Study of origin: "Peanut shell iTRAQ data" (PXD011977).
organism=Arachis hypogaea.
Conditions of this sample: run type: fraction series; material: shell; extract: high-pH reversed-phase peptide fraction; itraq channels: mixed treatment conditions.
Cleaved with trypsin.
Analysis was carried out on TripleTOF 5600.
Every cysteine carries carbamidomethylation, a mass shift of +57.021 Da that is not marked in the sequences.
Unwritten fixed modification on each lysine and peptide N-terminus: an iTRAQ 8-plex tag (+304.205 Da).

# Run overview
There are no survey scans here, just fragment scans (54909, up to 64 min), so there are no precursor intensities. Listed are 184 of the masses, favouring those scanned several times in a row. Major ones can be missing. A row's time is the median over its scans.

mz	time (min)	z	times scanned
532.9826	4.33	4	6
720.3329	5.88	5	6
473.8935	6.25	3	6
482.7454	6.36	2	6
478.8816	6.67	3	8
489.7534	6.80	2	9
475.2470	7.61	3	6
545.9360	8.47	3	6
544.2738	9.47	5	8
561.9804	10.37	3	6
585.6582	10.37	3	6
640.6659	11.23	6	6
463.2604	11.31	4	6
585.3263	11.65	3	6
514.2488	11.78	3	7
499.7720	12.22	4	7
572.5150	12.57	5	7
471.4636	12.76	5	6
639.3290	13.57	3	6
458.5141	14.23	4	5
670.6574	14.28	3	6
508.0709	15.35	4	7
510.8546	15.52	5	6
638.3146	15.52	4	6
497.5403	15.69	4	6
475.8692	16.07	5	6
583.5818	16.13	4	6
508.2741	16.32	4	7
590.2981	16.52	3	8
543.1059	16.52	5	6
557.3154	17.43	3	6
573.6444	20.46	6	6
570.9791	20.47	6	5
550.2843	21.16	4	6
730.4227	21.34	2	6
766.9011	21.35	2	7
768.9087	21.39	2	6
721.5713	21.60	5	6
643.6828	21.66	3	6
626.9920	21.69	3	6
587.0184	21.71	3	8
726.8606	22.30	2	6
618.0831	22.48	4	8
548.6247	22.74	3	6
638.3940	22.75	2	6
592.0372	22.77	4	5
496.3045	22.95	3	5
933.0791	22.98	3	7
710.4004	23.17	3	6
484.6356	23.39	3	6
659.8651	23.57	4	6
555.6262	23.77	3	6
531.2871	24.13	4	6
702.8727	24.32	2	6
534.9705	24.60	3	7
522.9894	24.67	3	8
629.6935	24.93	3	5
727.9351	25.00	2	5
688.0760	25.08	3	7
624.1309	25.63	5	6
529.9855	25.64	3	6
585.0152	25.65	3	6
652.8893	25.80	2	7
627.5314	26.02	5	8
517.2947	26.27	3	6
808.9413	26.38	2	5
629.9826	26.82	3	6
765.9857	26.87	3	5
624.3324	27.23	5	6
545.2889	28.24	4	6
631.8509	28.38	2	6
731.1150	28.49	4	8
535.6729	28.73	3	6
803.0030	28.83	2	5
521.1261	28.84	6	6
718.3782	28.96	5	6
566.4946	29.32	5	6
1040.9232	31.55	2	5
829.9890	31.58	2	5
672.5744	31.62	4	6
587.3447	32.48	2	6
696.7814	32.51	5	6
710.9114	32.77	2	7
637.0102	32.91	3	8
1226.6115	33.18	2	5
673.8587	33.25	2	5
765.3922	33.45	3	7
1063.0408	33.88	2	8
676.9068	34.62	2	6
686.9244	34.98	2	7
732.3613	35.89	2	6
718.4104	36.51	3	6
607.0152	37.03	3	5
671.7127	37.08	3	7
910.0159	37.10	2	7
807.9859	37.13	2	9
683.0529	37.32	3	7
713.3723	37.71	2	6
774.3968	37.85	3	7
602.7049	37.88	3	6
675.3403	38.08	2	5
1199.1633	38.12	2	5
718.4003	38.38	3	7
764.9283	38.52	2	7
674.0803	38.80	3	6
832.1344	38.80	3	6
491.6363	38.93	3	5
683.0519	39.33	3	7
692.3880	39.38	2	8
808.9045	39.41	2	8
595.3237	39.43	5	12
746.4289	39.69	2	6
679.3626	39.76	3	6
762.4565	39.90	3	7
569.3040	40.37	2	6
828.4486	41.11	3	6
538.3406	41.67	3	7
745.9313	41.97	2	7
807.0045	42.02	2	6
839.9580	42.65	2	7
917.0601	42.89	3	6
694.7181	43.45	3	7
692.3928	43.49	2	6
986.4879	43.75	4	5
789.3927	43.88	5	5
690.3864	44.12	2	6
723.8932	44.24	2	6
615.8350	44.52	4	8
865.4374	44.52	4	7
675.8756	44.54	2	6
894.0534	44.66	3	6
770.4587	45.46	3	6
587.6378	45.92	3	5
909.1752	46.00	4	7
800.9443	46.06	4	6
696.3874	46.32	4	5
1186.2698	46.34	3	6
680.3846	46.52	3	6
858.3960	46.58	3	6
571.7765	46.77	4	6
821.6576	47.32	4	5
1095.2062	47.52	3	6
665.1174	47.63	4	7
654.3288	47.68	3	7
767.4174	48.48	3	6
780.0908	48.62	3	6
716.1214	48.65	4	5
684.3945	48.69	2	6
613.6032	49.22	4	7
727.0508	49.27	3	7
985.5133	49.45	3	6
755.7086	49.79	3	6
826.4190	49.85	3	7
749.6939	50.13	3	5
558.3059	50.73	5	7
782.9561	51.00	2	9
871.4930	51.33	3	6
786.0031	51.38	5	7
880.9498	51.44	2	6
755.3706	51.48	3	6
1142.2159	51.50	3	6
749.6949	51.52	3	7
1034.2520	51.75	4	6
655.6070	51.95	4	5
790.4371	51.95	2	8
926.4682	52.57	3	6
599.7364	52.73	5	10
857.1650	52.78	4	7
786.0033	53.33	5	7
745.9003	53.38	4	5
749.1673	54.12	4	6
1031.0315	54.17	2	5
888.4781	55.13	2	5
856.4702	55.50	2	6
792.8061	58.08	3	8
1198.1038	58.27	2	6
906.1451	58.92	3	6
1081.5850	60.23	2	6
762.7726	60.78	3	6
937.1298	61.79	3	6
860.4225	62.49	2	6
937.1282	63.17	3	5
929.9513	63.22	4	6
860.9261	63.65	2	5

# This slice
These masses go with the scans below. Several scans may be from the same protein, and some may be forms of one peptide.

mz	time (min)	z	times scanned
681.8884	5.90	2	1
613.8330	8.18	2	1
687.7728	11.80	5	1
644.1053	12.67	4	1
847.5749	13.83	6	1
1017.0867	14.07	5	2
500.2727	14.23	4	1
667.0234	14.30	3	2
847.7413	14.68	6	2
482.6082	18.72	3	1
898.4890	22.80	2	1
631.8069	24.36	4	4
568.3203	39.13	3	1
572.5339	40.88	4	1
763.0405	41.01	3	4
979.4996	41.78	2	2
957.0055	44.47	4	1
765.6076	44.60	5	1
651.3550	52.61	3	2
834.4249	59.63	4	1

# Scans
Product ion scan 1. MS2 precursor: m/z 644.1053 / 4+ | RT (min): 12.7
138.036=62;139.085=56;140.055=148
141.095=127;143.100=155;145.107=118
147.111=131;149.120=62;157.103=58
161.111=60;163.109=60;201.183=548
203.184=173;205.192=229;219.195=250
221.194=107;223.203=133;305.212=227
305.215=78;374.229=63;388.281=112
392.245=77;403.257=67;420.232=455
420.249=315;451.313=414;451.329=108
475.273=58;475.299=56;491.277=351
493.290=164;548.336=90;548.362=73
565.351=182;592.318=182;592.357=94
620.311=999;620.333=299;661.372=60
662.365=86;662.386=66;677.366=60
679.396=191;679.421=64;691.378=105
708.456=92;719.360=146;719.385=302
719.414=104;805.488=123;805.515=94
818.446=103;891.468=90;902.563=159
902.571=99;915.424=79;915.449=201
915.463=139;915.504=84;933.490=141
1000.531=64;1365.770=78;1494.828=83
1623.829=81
Interpreted peaks:
b3: 620.311
b1: 420.232
y1: 451.313
b2: 491.277
b4: 719.385
whole tag: 305.212
y3: 679.396
y2: 565.351
a3: 592.318
b6: 933.490
b6-18: 915.463
b5: 818.446
y2-17: 548.336
b11^2: 891.468
b8: 1494.828
b9: 1623.829
b7: 1365.770
a1: 392.245
y3-17: 662.386
internal DKE: 677.366
Putative peptide: DAEVVDKEETGLNNK
Confidence: almost certain

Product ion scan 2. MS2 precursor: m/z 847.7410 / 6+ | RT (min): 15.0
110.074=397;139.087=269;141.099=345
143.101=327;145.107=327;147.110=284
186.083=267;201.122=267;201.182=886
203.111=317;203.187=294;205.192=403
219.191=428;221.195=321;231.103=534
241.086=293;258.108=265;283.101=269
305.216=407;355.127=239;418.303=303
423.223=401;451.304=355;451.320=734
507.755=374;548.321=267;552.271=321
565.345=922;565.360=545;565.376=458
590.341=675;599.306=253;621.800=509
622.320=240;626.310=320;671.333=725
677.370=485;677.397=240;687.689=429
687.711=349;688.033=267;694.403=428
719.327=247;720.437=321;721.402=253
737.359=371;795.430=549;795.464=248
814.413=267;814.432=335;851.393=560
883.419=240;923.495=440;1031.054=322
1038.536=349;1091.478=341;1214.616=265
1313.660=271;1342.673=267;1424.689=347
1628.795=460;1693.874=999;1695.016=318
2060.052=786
Interpreted peaks:
y1: 451.320
b11^2: 671.333
b3: 590.341
y2: 565.360
b10^2: 621.800
b4: 677.370
b14: 1628.795
y6: 923.495
b15^3: 687.689
y3: 694.403
internal PPVE: 423.223
imm(H): 110.074
b7^2: 507.755
y7: 1038.536
b12-18: 1424.689
b5: 814.432
b15^2: 1031.054
b1: 418.303
internal AEG: 258.108
y4: 795.464
y14-17^2: 883.419
Putative peptide: IGN(+0.98)SHAEGGNVTADKPPVEEGQNQEMVTEASQEN(+0.98)GATENK
Confidence: highly likely

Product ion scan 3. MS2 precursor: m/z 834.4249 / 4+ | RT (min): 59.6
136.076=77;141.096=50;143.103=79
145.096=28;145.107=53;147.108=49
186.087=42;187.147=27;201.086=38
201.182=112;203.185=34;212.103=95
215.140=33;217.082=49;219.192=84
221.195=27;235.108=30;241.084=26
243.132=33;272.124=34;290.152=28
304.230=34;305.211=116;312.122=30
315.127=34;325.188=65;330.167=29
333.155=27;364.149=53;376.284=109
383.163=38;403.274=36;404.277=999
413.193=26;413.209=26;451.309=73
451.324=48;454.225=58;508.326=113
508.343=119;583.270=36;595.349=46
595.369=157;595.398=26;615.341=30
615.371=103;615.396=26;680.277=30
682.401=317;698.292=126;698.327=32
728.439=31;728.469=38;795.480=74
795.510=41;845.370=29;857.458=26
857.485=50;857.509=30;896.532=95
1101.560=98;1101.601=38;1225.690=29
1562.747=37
Interpreted peaks:
b1: 404.277
y4: 682.401
y3: 595.369
internal PNLEED: 698.292
y2: 508.343
whole tag: 305.211
a1: 376.284
b3: 615.371
b7: 1101.560
y6: 896.532
internal PN: 212.103
imm(Y): 136.076
y5: 795.480
internal PNL: 325.188
internal PNLE: 454.225
internal AEY: 364.149
internal SE: 217.082
y1: 451.324
internal GQ: 186.087
internal EA: 201.086
b4: 728.469
b11: 1562.747
internal PNLEE: 583.270
internal GQE: 315.127
internal EAA: 272.124
internal LE: 243.132
internal LT: 215.140
b5: 857.509
internal LSE: 330.167
y9: 1225.690
internal FGQ: 333.155
Putative peptide: VPNLEEDFGQEAAEYLSELTLSSGK
Confidence: almost certain

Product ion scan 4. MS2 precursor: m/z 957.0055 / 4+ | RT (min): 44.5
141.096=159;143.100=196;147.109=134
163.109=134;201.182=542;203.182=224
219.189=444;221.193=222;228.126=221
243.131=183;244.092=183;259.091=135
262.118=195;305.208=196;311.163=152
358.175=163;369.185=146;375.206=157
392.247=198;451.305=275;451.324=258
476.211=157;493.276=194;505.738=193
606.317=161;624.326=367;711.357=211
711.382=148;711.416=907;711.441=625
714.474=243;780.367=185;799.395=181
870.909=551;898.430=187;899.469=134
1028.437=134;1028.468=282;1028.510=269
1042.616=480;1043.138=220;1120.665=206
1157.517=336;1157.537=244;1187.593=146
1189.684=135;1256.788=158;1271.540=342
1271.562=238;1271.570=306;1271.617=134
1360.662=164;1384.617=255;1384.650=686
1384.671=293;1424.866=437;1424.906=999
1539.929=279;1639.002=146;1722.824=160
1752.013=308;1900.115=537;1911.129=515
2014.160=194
Interpreted peaks:
y7: 1424.906
b10: 1384.650
y3: 711.441
y11: 1900.115
y13^2: 1042.616
b3: 624.326
b9: 1271.570
b7: 1028.468
y8: 1539.929
y1: 451.324
b8: 1157.537
b4: 711.357
b1: 392.247
b3-18: 606.317
b13-18: 1722.824
internal FNVD: 476.211
y9: 1639.002
Putative peptide: STMSSTEENLENIAIFNVDPALKPYK via the M+1 peak
Confidence: more likely than not
Lower-ranked matches: STMSSTEEDLENIAIFNVDPALKPYK - less likely
More than one peptide fits the precursor and some of the fragments.

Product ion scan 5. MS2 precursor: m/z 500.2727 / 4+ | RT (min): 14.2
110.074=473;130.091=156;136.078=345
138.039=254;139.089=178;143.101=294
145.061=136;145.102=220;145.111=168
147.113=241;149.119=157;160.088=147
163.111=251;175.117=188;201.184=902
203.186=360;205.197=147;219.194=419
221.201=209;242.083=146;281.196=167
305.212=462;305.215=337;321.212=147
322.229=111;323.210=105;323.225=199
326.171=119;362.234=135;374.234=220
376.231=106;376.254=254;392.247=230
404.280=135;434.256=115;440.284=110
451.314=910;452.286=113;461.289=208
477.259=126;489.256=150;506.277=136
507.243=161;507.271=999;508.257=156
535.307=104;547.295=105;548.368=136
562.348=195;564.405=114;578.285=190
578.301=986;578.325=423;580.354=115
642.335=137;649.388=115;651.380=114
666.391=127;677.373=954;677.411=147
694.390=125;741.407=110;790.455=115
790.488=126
Interpreted peaks:
b2: 507.271
b3: 578.301
b4: 677.373
y1: 451.314
whole tag: 305.212
b1: 392.247
y2-18: 562.348
b2-18: 489.256
y2: 580.354
b5: 790.455
y3: 651.380
Putative peptide: SDAVILDANGSAEK
Confidence: almost certain

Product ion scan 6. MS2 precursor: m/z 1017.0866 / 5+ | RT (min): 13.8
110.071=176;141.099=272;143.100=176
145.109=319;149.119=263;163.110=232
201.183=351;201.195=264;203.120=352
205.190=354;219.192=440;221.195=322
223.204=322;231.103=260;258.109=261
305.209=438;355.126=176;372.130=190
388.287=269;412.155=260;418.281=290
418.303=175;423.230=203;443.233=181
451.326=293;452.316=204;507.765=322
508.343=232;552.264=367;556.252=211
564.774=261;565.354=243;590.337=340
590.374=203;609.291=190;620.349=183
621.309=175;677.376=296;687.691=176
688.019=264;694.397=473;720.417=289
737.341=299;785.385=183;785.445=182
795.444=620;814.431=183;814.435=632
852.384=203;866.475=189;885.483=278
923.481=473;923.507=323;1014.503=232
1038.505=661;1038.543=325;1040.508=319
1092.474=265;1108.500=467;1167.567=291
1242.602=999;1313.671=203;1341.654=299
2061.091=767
Same neutral mass as scan 2, in a different charge state. Recurring here: scan 2's b5, b7^2, b15^3, y1, y2, y3, y6 and y7.
Interpreted peaks:
b10: 1242.602
b15: 2061.091
b5: 814.435
y4: 795.444
y3: 694.397
whole tag: 305.209
internal PPVEE: 552.264
b3: 590.337
y7: 1038.543
y6: 923.507
b7^2: 507.765
b11: 1341.654
b4: 677.376
y1: 451.326
y8: 1167.567
internal TADK: 720.417
b6: 885.483
b15^3 13C: 688.019
b9^2: 564.774
y2: 565.354
b7: 1014.503
a11: 1313.671
y5: 866.475
b6^2: 443.233
imm(H): 110.071
b15^3: 687.691
b1: 418.303
Putative peptide: IGN(+0.98)SHAEGGNVTADKPPVEEGQNQEMVTEASQEN(+0.98)GATENK
Confidence: highly likely

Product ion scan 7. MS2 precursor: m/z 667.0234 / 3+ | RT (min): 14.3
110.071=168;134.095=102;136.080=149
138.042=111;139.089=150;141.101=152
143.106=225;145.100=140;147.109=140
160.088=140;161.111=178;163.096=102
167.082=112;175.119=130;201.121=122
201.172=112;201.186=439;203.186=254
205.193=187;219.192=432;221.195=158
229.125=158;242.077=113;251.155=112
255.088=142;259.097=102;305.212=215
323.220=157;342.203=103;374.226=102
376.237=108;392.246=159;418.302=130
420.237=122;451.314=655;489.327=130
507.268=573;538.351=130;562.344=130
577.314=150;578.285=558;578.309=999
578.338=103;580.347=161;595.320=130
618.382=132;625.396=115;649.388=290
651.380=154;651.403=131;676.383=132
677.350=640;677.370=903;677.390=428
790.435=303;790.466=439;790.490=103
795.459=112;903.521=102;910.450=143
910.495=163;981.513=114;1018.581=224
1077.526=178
Relative to scan 5, the neutral mass is about 0.99 Da heavier. Shared peaks include scan 5's b1, b2, b3, b4, b5 and y1.
Interpreted peaks:
b3: 578.309
b4: 677.370
y1: 451.314
b2: 507.268
b5: 790.466
a4: 649.388
b7: 1018.581
whole tag: 305.212
y6: 910.495
b1: 392.246
y3: 651.403
y2-18: 562.344
y7: 981.513
y5: 795.459
internal ILD: 342.203
Putative peptide: SDAVILDAN(+0.98)GSAEK
Confidence: almost certain

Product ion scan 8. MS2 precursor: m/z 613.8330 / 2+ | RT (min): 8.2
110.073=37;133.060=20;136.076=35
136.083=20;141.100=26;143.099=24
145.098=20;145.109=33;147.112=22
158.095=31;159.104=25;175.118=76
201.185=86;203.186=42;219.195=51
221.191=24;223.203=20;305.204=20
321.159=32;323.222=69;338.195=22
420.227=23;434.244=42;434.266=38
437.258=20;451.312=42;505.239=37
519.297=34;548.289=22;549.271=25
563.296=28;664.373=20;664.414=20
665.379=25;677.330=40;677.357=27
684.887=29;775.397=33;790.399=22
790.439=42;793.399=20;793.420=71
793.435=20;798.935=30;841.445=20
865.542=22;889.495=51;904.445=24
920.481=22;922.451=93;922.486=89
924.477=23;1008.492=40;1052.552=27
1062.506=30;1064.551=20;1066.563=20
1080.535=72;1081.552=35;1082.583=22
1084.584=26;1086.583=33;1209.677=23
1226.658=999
Interpreted peaks:
p: 1226.658
y1: 175.118
y7: 793.420
b6: 889.495
b5: 790.439
b4: 677.330
imm(Y): 136.076
y7-18: 775.397
y2-17: 321.159
y1-17: 158.095
b2: 563.296
b7: 1052.552
y3-17: 420.227
y6: 664.373
y3: 437.258
Putative peptide: EEGGIVYR
Confidence: almost certain

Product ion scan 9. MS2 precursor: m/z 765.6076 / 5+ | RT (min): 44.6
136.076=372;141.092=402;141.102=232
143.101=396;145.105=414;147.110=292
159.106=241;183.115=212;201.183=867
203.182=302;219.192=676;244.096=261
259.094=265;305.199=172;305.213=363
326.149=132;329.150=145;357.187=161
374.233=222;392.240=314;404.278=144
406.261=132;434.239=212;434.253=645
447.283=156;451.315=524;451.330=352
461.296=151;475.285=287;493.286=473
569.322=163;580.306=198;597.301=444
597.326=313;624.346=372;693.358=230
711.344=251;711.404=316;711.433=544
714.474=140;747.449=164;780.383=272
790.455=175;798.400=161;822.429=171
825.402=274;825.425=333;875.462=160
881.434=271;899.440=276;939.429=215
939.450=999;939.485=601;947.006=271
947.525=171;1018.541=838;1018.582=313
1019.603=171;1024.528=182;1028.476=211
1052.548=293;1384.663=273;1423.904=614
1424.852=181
Interpreted peaks:
y3: 711.433
y1: 451.315
b2: 493.286
imm(Y): 136.076
whole tag: 305.213
b1: 392.240
b2-18: 475.285
b6: 899.440
b10: 1384.663
b5-18: 780.383
b6-18: 881.434
b4-18: 693.358
b7: 1028.476
b5: 798.400
internal PALK: 714.474
Putative peptide: STMSSTEENLENIAIFNVDPALKPYK
Confidence: highly likely

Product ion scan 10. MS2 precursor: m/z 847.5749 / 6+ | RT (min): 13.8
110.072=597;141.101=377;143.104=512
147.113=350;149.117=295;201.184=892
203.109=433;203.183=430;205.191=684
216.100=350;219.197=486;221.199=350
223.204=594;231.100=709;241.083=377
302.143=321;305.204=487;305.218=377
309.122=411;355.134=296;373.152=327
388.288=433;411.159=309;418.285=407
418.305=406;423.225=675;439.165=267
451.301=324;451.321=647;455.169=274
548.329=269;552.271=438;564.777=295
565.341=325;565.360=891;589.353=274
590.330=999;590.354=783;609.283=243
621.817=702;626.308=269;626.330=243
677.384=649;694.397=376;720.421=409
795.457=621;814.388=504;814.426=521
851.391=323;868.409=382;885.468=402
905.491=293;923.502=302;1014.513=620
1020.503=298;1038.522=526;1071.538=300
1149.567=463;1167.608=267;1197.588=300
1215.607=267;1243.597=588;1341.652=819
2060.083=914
Against scan 6, the neutral mass is about 0.99 Da lighter. The peaks in common include scan 6's b7, b9^2, b11, y1, y2, y3, y4 and y6.
Interpreted peaks:
y2: 565.360
b11: 1341.652
b3: 590.354
b10^2: 621.817
internal PPVE: 423.225
b4: 677.384
y1: 451.321
y4: 795.457
b7: 1014.513
imm(H): 110.072
b5: 814.426
y8-17: 1149.567
internal TADK: 720.421
b6: 885.468
y3: 694.397
internal N(+0.98)SHA: 411.159
y6: 923.502
b8: 1071.538
b9^2: 564.777
y6-18: 905.491
y2-17: 548.329
internal PPVEEG: 609.283
Putative peptide: IGN(+0.98)SHAEGGNVTADKPPVEEGQNQEMVTEASQENGATENK
Confidence: highly likely

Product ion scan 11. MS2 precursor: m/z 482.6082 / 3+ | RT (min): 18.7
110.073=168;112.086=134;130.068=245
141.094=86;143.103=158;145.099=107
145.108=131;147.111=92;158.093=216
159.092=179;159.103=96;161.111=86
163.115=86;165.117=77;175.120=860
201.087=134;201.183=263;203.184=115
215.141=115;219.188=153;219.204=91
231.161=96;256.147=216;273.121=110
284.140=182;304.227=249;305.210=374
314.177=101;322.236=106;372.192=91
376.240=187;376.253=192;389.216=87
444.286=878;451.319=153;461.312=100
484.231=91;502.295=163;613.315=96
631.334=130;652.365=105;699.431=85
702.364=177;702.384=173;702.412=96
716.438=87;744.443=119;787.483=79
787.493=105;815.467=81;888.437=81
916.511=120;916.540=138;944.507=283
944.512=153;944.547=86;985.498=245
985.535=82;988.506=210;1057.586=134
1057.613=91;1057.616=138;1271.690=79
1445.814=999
Interpreted peaks:
p: 1445.814
y1: 175.120
whole tag: 305.210
y8: 985.498
y1-17: 158.093
imm(W): 159.092
y6: 702.384
y4: 502.295
b5: 944.512
imm(R-17): 112.086
y5: 631.334
b3: 744.443
y2-17: 273.121
b1: 461.312
b1^2: 231.161
y3-17: 372.192
b6: 1057.613
y3: 389.216
a3: 716.438
b4: 815.467
b8: 1271.690
a4: 787.483
Putative peptide: RPWAELVDR
Confidence: almost certain

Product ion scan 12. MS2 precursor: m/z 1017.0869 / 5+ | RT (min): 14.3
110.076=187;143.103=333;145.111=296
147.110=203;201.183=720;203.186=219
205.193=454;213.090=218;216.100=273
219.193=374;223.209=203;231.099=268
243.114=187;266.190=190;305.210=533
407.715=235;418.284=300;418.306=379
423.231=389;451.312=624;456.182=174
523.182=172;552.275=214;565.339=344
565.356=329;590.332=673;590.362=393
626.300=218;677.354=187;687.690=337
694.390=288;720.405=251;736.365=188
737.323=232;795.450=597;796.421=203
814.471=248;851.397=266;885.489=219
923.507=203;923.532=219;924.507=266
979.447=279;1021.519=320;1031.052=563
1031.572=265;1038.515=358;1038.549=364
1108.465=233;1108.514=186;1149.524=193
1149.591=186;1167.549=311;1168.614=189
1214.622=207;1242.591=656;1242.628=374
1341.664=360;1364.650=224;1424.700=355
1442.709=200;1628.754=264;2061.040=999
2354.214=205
The same precursor as scan 6 and at about the same time. Shared peaks include scan 6's b11, b15^3, y2, y3, y4, y6, y7 and y8.
Interpreted peaks:
b15: 2061.040
b3: 590.332
b10: 1242.591
y1: 451.312
y4: 795.450
b15^2: 1031.052
whole tag: 305.210
y7: 1038.549
b11: 1341.664
b12-18: 1424.700
b15^3: 687.690
y2: 565.356
y7-17: 1021.519
y8: 1167.549
y3: 694.390
b14: 1628.754
b5^2: 407.715
y10-18: 1364.650
b6: 885.489
b18: 2354.214
y6: 923.507
b5-18: 796.421
b12: 1442.709
b18-18^2: 1168.614
y8-18: 1149.591
Putative peptide: IGN(+0.98)SHAEGGNVTADKPPVEEGQNQEMVTEASQEN(+0.98)GATENK
Confidence: more likely than not

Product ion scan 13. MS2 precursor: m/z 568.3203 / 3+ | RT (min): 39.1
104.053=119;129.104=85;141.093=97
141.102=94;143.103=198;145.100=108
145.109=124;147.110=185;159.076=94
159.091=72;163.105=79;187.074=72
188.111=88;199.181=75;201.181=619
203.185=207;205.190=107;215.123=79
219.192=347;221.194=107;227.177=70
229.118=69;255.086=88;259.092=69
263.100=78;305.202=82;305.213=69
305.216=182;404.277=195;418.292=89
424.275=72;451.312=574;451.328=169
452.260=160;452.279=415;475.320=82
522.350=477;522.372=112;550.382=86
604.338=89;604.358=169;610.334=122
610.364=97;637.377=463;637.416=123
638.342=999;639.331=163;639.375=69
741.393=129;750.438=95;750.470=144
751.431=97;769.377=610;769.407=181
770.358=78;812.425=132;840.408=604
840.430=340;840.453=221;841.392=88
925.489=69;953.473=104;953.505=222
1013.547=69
Interpreted peaks:
b3: 638.342
b4: 769.377
y1: 451.312
y2: 522.350
y3: 637.377
b1: 452.279
b5: 840.430
b6: 953.505
y4: 750.470
a5: 812.425
imm(M): 104.053
whole tag: 305.213
Putative peptide: FN(+0.98)AMALLDAK
Confidence: highly likely

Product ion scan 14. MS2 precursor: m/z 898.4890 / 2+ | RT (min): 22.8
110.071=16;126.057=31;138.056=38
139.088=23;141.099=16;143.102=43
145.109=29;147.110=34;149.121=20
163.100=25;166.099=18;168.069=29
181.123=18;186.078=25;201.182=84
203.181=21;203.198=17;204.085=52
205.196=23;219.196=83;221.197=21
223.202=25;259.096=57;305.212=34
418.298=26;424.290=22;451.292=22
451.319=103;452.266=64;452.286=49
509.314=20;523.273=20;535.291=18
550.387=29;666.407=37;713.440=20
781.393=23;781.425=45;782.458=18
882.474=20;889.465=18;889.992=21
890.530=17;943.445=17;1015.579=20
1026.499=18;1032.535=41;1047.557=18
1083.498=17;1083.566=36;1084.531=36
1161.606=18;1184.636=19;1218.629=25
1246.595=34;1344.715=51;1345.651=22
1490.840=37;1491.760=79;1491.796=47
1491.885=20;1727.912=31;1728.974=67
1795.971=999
Interpreted peaks:
y1: 451.319
y9: 1344.715
b1: 452.286
b4: 781.425
b3: 666.407
b7: 1083.566
whole tag: 305.212
y2: 550.387
a1: 424.290
p-17^2: 889.992
y3: 713.440
y6: 1015.579
b5: 882.474
Putative peptide: FTLDTSNYVK
Confidence: highly likely

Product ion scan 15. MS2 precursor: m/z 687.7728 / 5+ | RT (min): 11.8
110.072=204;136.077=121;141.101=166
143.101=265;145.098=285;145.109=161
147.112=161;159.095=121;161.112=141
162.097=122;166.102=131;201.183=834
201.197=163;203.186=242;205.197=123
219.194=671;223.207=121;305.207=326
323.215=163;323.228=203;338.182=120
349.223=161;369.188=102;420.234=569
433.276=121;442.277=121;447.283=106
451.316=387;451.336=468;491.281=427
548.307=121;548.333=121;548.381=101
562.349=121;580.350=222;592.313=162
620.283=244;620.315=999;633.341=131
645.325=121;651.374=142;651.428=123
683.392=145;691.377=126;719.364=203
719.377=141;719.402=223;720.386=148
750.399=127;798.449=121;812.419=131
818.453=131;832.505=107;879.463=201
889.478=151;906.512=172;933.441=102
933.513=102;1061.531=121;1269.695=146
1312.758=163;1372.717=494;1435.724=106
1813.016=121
Relative to scan 1, this peptide measures about 861.44 Da heavier. Recurring here: that scan's b1, b2, b3, b4, b5 and y1.
Interpreted peaks:
b3: 620.315
b1: 420.234
b2: 491.281
y1: 451.316
y2: 580.350
y11^2: 906.512
y6: 1312.758
a3: 592.313
b15-17^2: 1269.695
b7^2: 683.392
b4: 719.377
b9^2: 812.419
b5: 818.453
y2-18: 562.349
Putative peptide: DAEVVDKEETGLNNKNDAEK
Confidence: almost certain

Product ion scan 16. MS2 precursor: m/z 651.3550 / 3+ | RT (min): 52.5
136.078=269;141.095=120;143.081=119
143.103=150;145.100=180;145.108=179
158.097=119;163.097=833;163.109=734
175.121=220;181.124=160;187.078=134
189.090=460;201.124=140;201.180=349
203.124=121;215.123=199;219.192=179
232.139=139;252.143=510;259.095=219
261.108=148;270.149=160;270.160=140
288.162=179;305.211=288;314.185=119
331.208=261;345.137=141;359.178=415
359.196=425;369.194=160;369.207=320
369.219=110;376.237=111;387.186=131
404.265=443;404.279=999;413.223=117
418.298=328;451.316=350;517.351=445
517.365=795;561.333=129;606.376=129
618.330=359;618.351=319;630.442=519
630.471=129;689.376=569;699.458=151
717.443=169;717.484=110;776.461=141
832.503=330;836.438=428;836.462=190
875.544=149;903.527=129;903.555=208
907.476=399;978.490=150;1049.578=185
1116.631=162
Interpreted peaks:
b1: 404.279
b2: 517.365
y7: 689.376
b3: 630.442
y8: 836.438
y9: 907.476
y6: 618.330
b5: 832.503
whole tag: 305.211
y3: 331.208
y1: 175.121
b6: 903.555
b4-18: 699.458
a6: 875.544
internal SN(+0.98)AA: 345.137
y2: 232.139
internal LSN(+0.98)A: 387.186
y3-17: 314.185
b4: 717.484
Putative peptide: VILSN(+0.98)AAAAFAGMVVGR
Confidence: highly likely

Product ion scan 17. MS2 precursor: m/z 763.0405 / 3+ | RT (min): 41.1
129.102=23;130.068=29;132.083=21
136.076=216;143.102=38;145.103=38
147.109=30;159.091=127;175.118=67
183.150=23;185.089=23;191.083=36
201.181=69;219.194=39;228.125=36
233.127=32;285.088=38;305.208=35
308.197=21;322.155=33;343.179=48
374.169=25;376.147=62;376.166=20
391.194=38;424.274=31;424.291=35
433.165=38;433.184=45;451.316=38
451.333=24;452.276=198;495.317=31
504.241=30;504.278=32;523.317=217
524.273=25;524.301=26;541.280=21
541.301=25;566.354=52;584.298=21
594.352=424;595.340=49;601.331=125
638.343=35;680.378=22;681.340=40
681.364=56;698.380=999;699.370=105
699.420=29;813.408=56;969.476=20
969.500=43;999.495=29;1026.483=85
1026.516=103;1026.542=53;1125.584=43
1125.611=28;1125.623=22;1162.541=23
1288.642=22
Interpreted peaks:
y6: 698.380
b3: 594.352
b2: 523.317
imm(Y): 136.076
b1: 452.276
imm(W): 159.091
y5: 601.331
b7: 1026.516
y1: 175.118
internal PYD: 376.147
y6-17: 681.364
y7: 813.408
a3: 566.354
b6: 969.500
b8: 1125.584
y3: 391.194
a1: 424.291
y4: 504.278
a2: 495.317
y8: 999.495
internal PPLSE: 524.273
y3-17: 374.169
y9: 1162.541
b9: 1288.642
y6-18: 680.378
internal PPL: 308.197
y5-17: 584.298
Putative peptide: FAAPYDGVYWDPPLSER
Confidence: almost certain

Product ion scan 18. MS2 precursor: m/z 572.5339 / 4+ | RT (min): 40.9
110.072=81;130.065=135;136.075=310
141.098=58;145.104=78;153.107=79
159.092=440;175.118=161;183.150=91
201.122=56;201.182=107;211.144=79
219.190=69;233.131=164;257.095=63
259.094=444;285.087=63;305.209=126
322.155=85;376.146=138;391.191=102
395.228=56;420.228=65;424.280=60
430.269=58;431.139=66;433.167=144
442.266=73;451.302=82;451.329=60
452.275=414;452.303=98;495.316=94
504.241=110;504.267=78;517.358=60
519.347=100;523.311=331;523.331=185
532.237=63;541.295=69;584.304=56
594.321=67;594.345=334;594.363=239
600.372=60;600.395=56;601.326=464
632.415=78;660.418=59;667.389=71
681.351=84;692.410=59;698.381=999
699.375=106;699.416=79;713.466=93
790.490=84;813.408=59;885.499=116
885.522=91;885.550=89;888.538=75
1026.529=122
The same neutral mass as scan 17, in a different charge state and at about the same time. Shared peaks include scan 17's b2, b3, b7, y1, y3, y5, y6 and y7.
Interpreted peaks:
y6: 698.381
y5: 601.326
imm(W): 159.092
b1: 452.275
b2: 523.311
imm(Y): 136.075
b3: 594.363
y1: 175.118
internal PYDG: 433.167
b7: 1026.529
y3: 391.191
a2: 495.316
internal PL-28: 183.150
y6-17: 681.351
internal PL: 211.144
internal PYDGV: 532.237
a1: 424.280
y7: 813.408
internal LS: 201.122
y5-17: 584.304
internal PPLS: 395.228
Putative peptide: FAAPYDGVYWDPPLSER
Confidence: almost certain

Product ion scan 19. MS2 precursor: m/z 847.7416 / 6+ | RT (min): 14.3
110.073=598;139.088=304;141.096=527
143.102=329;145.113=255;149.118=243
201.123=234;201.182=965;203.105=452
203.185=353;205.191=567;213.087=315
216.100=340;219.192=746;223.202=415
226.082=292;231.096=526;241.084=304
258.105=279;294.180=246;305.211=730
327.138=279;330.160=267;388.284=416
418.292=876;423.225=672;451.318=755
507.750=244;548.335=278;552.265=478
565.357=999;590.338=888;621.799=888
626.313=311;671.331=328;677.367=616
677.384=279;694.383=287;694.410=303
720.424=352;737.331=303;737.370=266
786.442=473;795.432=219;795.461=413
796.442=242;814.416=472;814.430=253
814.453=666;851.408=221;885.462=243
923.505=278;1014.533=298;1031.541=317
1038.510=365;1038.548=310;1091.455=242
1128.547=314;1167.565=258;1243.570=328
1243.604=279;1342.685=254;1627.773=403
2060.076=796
The same precursor as scan 2. Shared peaks include scan 2's b10^2, b11^2, y1, y2, y3, y4, y6 and y7.
Interpreted peaks:
y2: 565.357
b3: 590.338
b10^2: 621.799
b1: 418.292
y1: 451.318
whole tag: 305.211
imm(H): 110.073
internal PPVEE: 552.265
y4: 795.461
b11^2: 671.331
b9: 1128.547
y7: 1038.548
y3: 694.410
b7: 1014.533
internal AEG: 258.105
b4: 677.384
y6: 923.505
y2-17: 548.335
y8: 1167.565
b5: 814.430
internal PPV: 294.180
b7^2: 507.750
b6: 885.462
Putative peptide: IGN(+0.98)SHAEGGNVTADKPPVEEGQNQEMVTEASQEN(+0.98)GATENK
Confidence: more likely than not

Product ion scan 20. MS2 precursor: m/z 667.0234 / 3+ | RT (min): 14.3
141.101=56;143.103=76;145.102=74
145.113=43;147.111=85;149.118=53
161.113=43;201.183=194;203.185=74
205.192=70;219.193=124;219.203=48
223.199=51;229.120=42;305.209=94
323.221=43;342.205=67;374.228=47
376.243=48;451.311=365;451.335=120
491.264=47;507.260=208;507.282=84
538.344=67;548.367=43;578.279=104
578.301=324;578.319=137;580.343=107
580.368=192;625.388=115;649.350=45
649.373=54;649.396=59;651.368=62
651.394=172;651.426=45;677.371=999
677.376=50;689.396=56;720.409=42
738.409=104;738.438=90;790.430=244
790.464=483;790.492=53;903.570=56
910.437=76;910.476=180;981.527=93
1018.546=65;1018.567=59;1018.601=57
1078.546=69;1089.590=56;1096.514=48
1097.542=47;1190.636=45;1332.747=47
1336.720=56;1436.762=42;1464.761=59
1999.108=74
The same precursor as scan 7 and at about the same time. Shared peaks include scan 7's b3, b4, b5, b7, y1, y3, y6 and y7.
Interpreted peaks:
b5: 790.464
y1: 451.311
b3: 578.301
y2: 580.368
y6: 910.476
y3: 651.394
y12-17^2: 738.409
y7: 981.527
y4: 738.438
b2: 507.282
y8-18: 1078.546
internal ILD: 342.205
b7: 1018.567
b8: 1089.590
b4: 677.376
y7^2: 491.264
y4-18: 720.409
Putative peptide: SDAVILDAN(+0.98)GSAEK
Confidence: highly likely

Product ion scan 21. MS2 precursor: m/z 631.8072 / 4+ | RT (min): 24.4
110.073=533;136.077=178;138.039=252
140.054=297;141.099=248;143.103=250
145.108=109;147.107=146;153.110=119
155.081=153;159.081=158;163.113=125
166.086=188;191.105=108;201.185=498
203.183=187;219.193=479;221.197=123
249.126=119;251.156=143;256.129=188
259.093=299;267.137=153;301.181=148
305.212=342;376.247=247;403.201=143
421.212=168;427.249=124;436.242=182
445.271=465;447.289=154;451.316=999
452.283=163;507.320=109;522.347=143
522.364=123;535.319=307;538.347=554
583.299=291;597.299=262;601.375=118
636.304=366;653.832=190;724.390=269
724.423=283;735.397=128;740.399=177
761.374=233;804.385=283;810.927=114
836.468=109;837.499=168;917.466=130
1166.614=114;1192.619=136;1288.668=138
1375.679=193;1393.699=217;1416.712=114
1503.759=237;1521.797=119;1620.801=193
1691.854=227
Interpreted peaks: no ion series assigned
Putative peptide: not identified

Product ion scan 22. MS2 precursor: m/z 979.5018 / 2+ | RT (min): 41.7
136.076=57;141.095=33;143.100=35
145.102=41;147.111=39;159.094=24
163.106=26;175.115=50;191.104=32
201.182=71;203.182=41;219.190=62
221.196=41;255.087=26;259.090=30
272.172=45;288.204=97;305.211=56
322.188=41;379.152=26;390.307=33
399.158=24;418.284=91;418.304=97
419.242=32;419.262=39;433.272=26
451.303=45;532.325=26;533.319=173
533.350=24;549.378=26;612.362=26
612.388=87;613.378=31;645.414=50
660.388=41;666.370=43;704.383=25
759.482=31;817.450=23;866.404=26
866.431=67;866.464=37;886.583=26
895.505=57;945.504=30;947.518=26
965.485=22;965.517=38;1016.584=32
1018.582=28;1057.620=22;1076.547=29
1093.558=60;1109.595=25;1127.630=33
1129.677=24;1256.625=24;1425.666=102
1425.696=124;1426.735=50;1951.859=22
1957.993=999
Interpreted peaks:
b2: 533.319
y12: 1425.696
b1: 418.304
y5: 612.388
imm(Y): 136.076
whole tag: 305.211
y2: 272.172
b5-18: 866.464
a1: 390.307
y8: 945.504
Putative peptide: IN(+0.98)SYTEFADNILPR
Confidence: about even

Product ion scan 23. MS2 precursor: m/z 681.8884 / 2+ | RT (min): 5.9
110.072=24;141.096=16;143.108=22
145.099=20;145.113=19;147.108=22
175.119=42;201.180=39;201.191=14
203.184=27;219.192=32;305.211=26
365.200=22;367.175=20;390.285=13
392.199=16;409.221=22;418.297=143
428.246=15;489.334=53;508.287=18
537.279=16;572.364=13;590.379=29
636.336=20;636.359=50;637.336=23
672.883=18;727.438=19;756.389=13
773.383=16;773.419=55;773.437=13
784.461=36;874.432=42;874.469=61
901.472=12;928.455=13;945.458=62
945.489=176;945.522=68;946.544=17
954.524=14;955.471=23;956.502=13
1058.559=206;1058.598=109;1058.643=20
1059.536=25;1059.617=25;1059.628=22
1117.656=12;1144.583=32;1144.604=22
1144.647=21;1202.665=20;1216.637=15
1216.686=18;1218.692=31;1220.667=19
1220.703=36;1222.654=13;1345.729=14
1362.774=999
Interpreted peaks:
p: 1362.774
y9: 945.489
b1: 418.297
b2: 489.334
y1: 175.119
b5: 784.461
b3: 590.379
whole tag: 305.211
imm(H): 110.072
y3: 409.221
y6: 636.336
b4: 727.438
p-18^2: 672.883
y4: 508.287
b6^2: 428.246
b3-18: 572.364
y9-17: 928.455
Putative peptide: IATHGAVYAR
Confidence: almost certain

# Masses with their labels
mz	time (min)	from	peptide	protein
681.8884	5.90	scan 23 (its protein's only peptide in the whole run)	IATHGAVYAR	Acyl-coenzyme A oxidase (A0A445ES50) (rests on one peptide)
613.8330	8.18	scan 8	EEGGIVYR	1,4-alpha-glucan-branching enzyme 1, chloroplastic/amyloplastic (A0A445BRM6)
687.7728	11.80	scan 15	DAEVVDKEETGLNNKNDAEK	MBD domain-containing protein (A0A445CIM7)
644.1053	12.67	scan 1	DAEVVDKEETGLNNK	MBD domain-containing protein (A0A445CIM7)
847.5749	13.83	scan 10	IGN(+0.98)SHAEGGNVTADKPPVEEGQNQEMVTEASQENGATENK	MBD domain-containing protein (A0A445CIM7)
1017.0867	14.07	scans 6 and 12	IGN(+0.98)SHAEGGNVTADKPPVEEGQNQEMVTEASQEN(+0.98)GATENK	MBD domain-containing protein (A0A445CIM7)
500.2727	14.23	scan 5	SDAVILDANGSAEK	MBD domain-containing protein (A0A445CIM7)
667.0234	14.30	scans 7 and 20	SDAVILDAN(+0.98)GSAEK	MBD domain-containing protein (A0A445CIM7)
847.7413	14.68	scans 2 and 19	IGN(+0.98)SHAEGGNVTADKPPVEEGQNQEMVTEASQEN(+0.98)GATENK	MBD domain-containing protein (A0A445CIM7)
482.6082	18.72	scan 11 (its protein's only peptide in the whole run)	RPWAELVDR	PRA1 family protein (A0A445AKW6) (rests on one peptide)
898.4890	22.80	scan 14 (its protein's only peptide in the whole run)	FTLDTSNYVK	Acireductone dioxygenase (A0A445BFP7) (rests on one peptide)
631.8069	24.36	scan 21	unassigned	-
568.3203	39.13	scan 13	FN(+0.98)AMALLDAK	Ribonuclease (A0A445C1J4)
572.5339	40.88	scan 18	FAAPYDGVYWDPPLSER	1,4-alpha-glucan-branching enzyme 1, chloroplastic/amyloplastic (A0A445BRM6)
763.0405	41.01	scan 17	FAAPYDGVYWDPPLSER	1,4-alpha-glucan-branching enzyme 1, chloroplastic/amyloplastic (A0A445BRM6)
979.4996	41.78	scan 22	IN(+0.98)SYTEFADNILPR (uncertain)	1,4-alpha-glucan-branching enzyme 1, chloroplastic/amyloplastic (A0A445BRM6), if the peptide is right
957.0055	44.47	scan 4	STMSSTEENLENIAIFNVDPALKPYK via the M+1 peak (uncertain)	1,4-alpha-glucan-branching enzyme 1, chloroplastic/amyloplastic (A0A445BRM6), if the peptide is right
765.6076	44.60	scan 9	STMSSTEENLENIAIFNVDPALKPYK	1,4-alpha-glucan-branching enzyme 1, chloroplastic/amyloplastic (A0A445BRM6)
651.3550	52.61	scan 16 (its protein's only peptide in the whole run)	VILSN(+0.98)AAAAFAGMVVGR	Uncharacterized protein (A0A445EXA4) (rests on one peptide)
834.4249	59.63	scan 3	VPNLEEDFGQEAAEYLSELTLSSGK	Ribonuclease (A0A445C1J4)

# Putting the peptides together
- Scans 1, 2, 5, 6, 7, 10, 15 and 20: 4 peptides of MBD domain-containing protein (Ahy_A07g037392, A0A445CIM7). These scans cover residues 220-279 and 283-296 of its 352 residues. Scans 12 and 19 may belong here too.
- Scans 3 and 13: 2 peptides of Ribonuclease (Ahy_A08g041069, A0A445C1J4). These scans cover residues 174-183 and 862-886 of its 992 residues.
- Scans 8, 9, 17 and 18: 3 peptides of 1,4-alpha-glucan-branching enzyme 1, chloroplastic/amyloplastic (Ahy_A08g037742, A0A445BRM6). These scans cover residues 73-98, 137-144 and 225-241 of its 856 residues. Scans 4 and 22 may belong here too.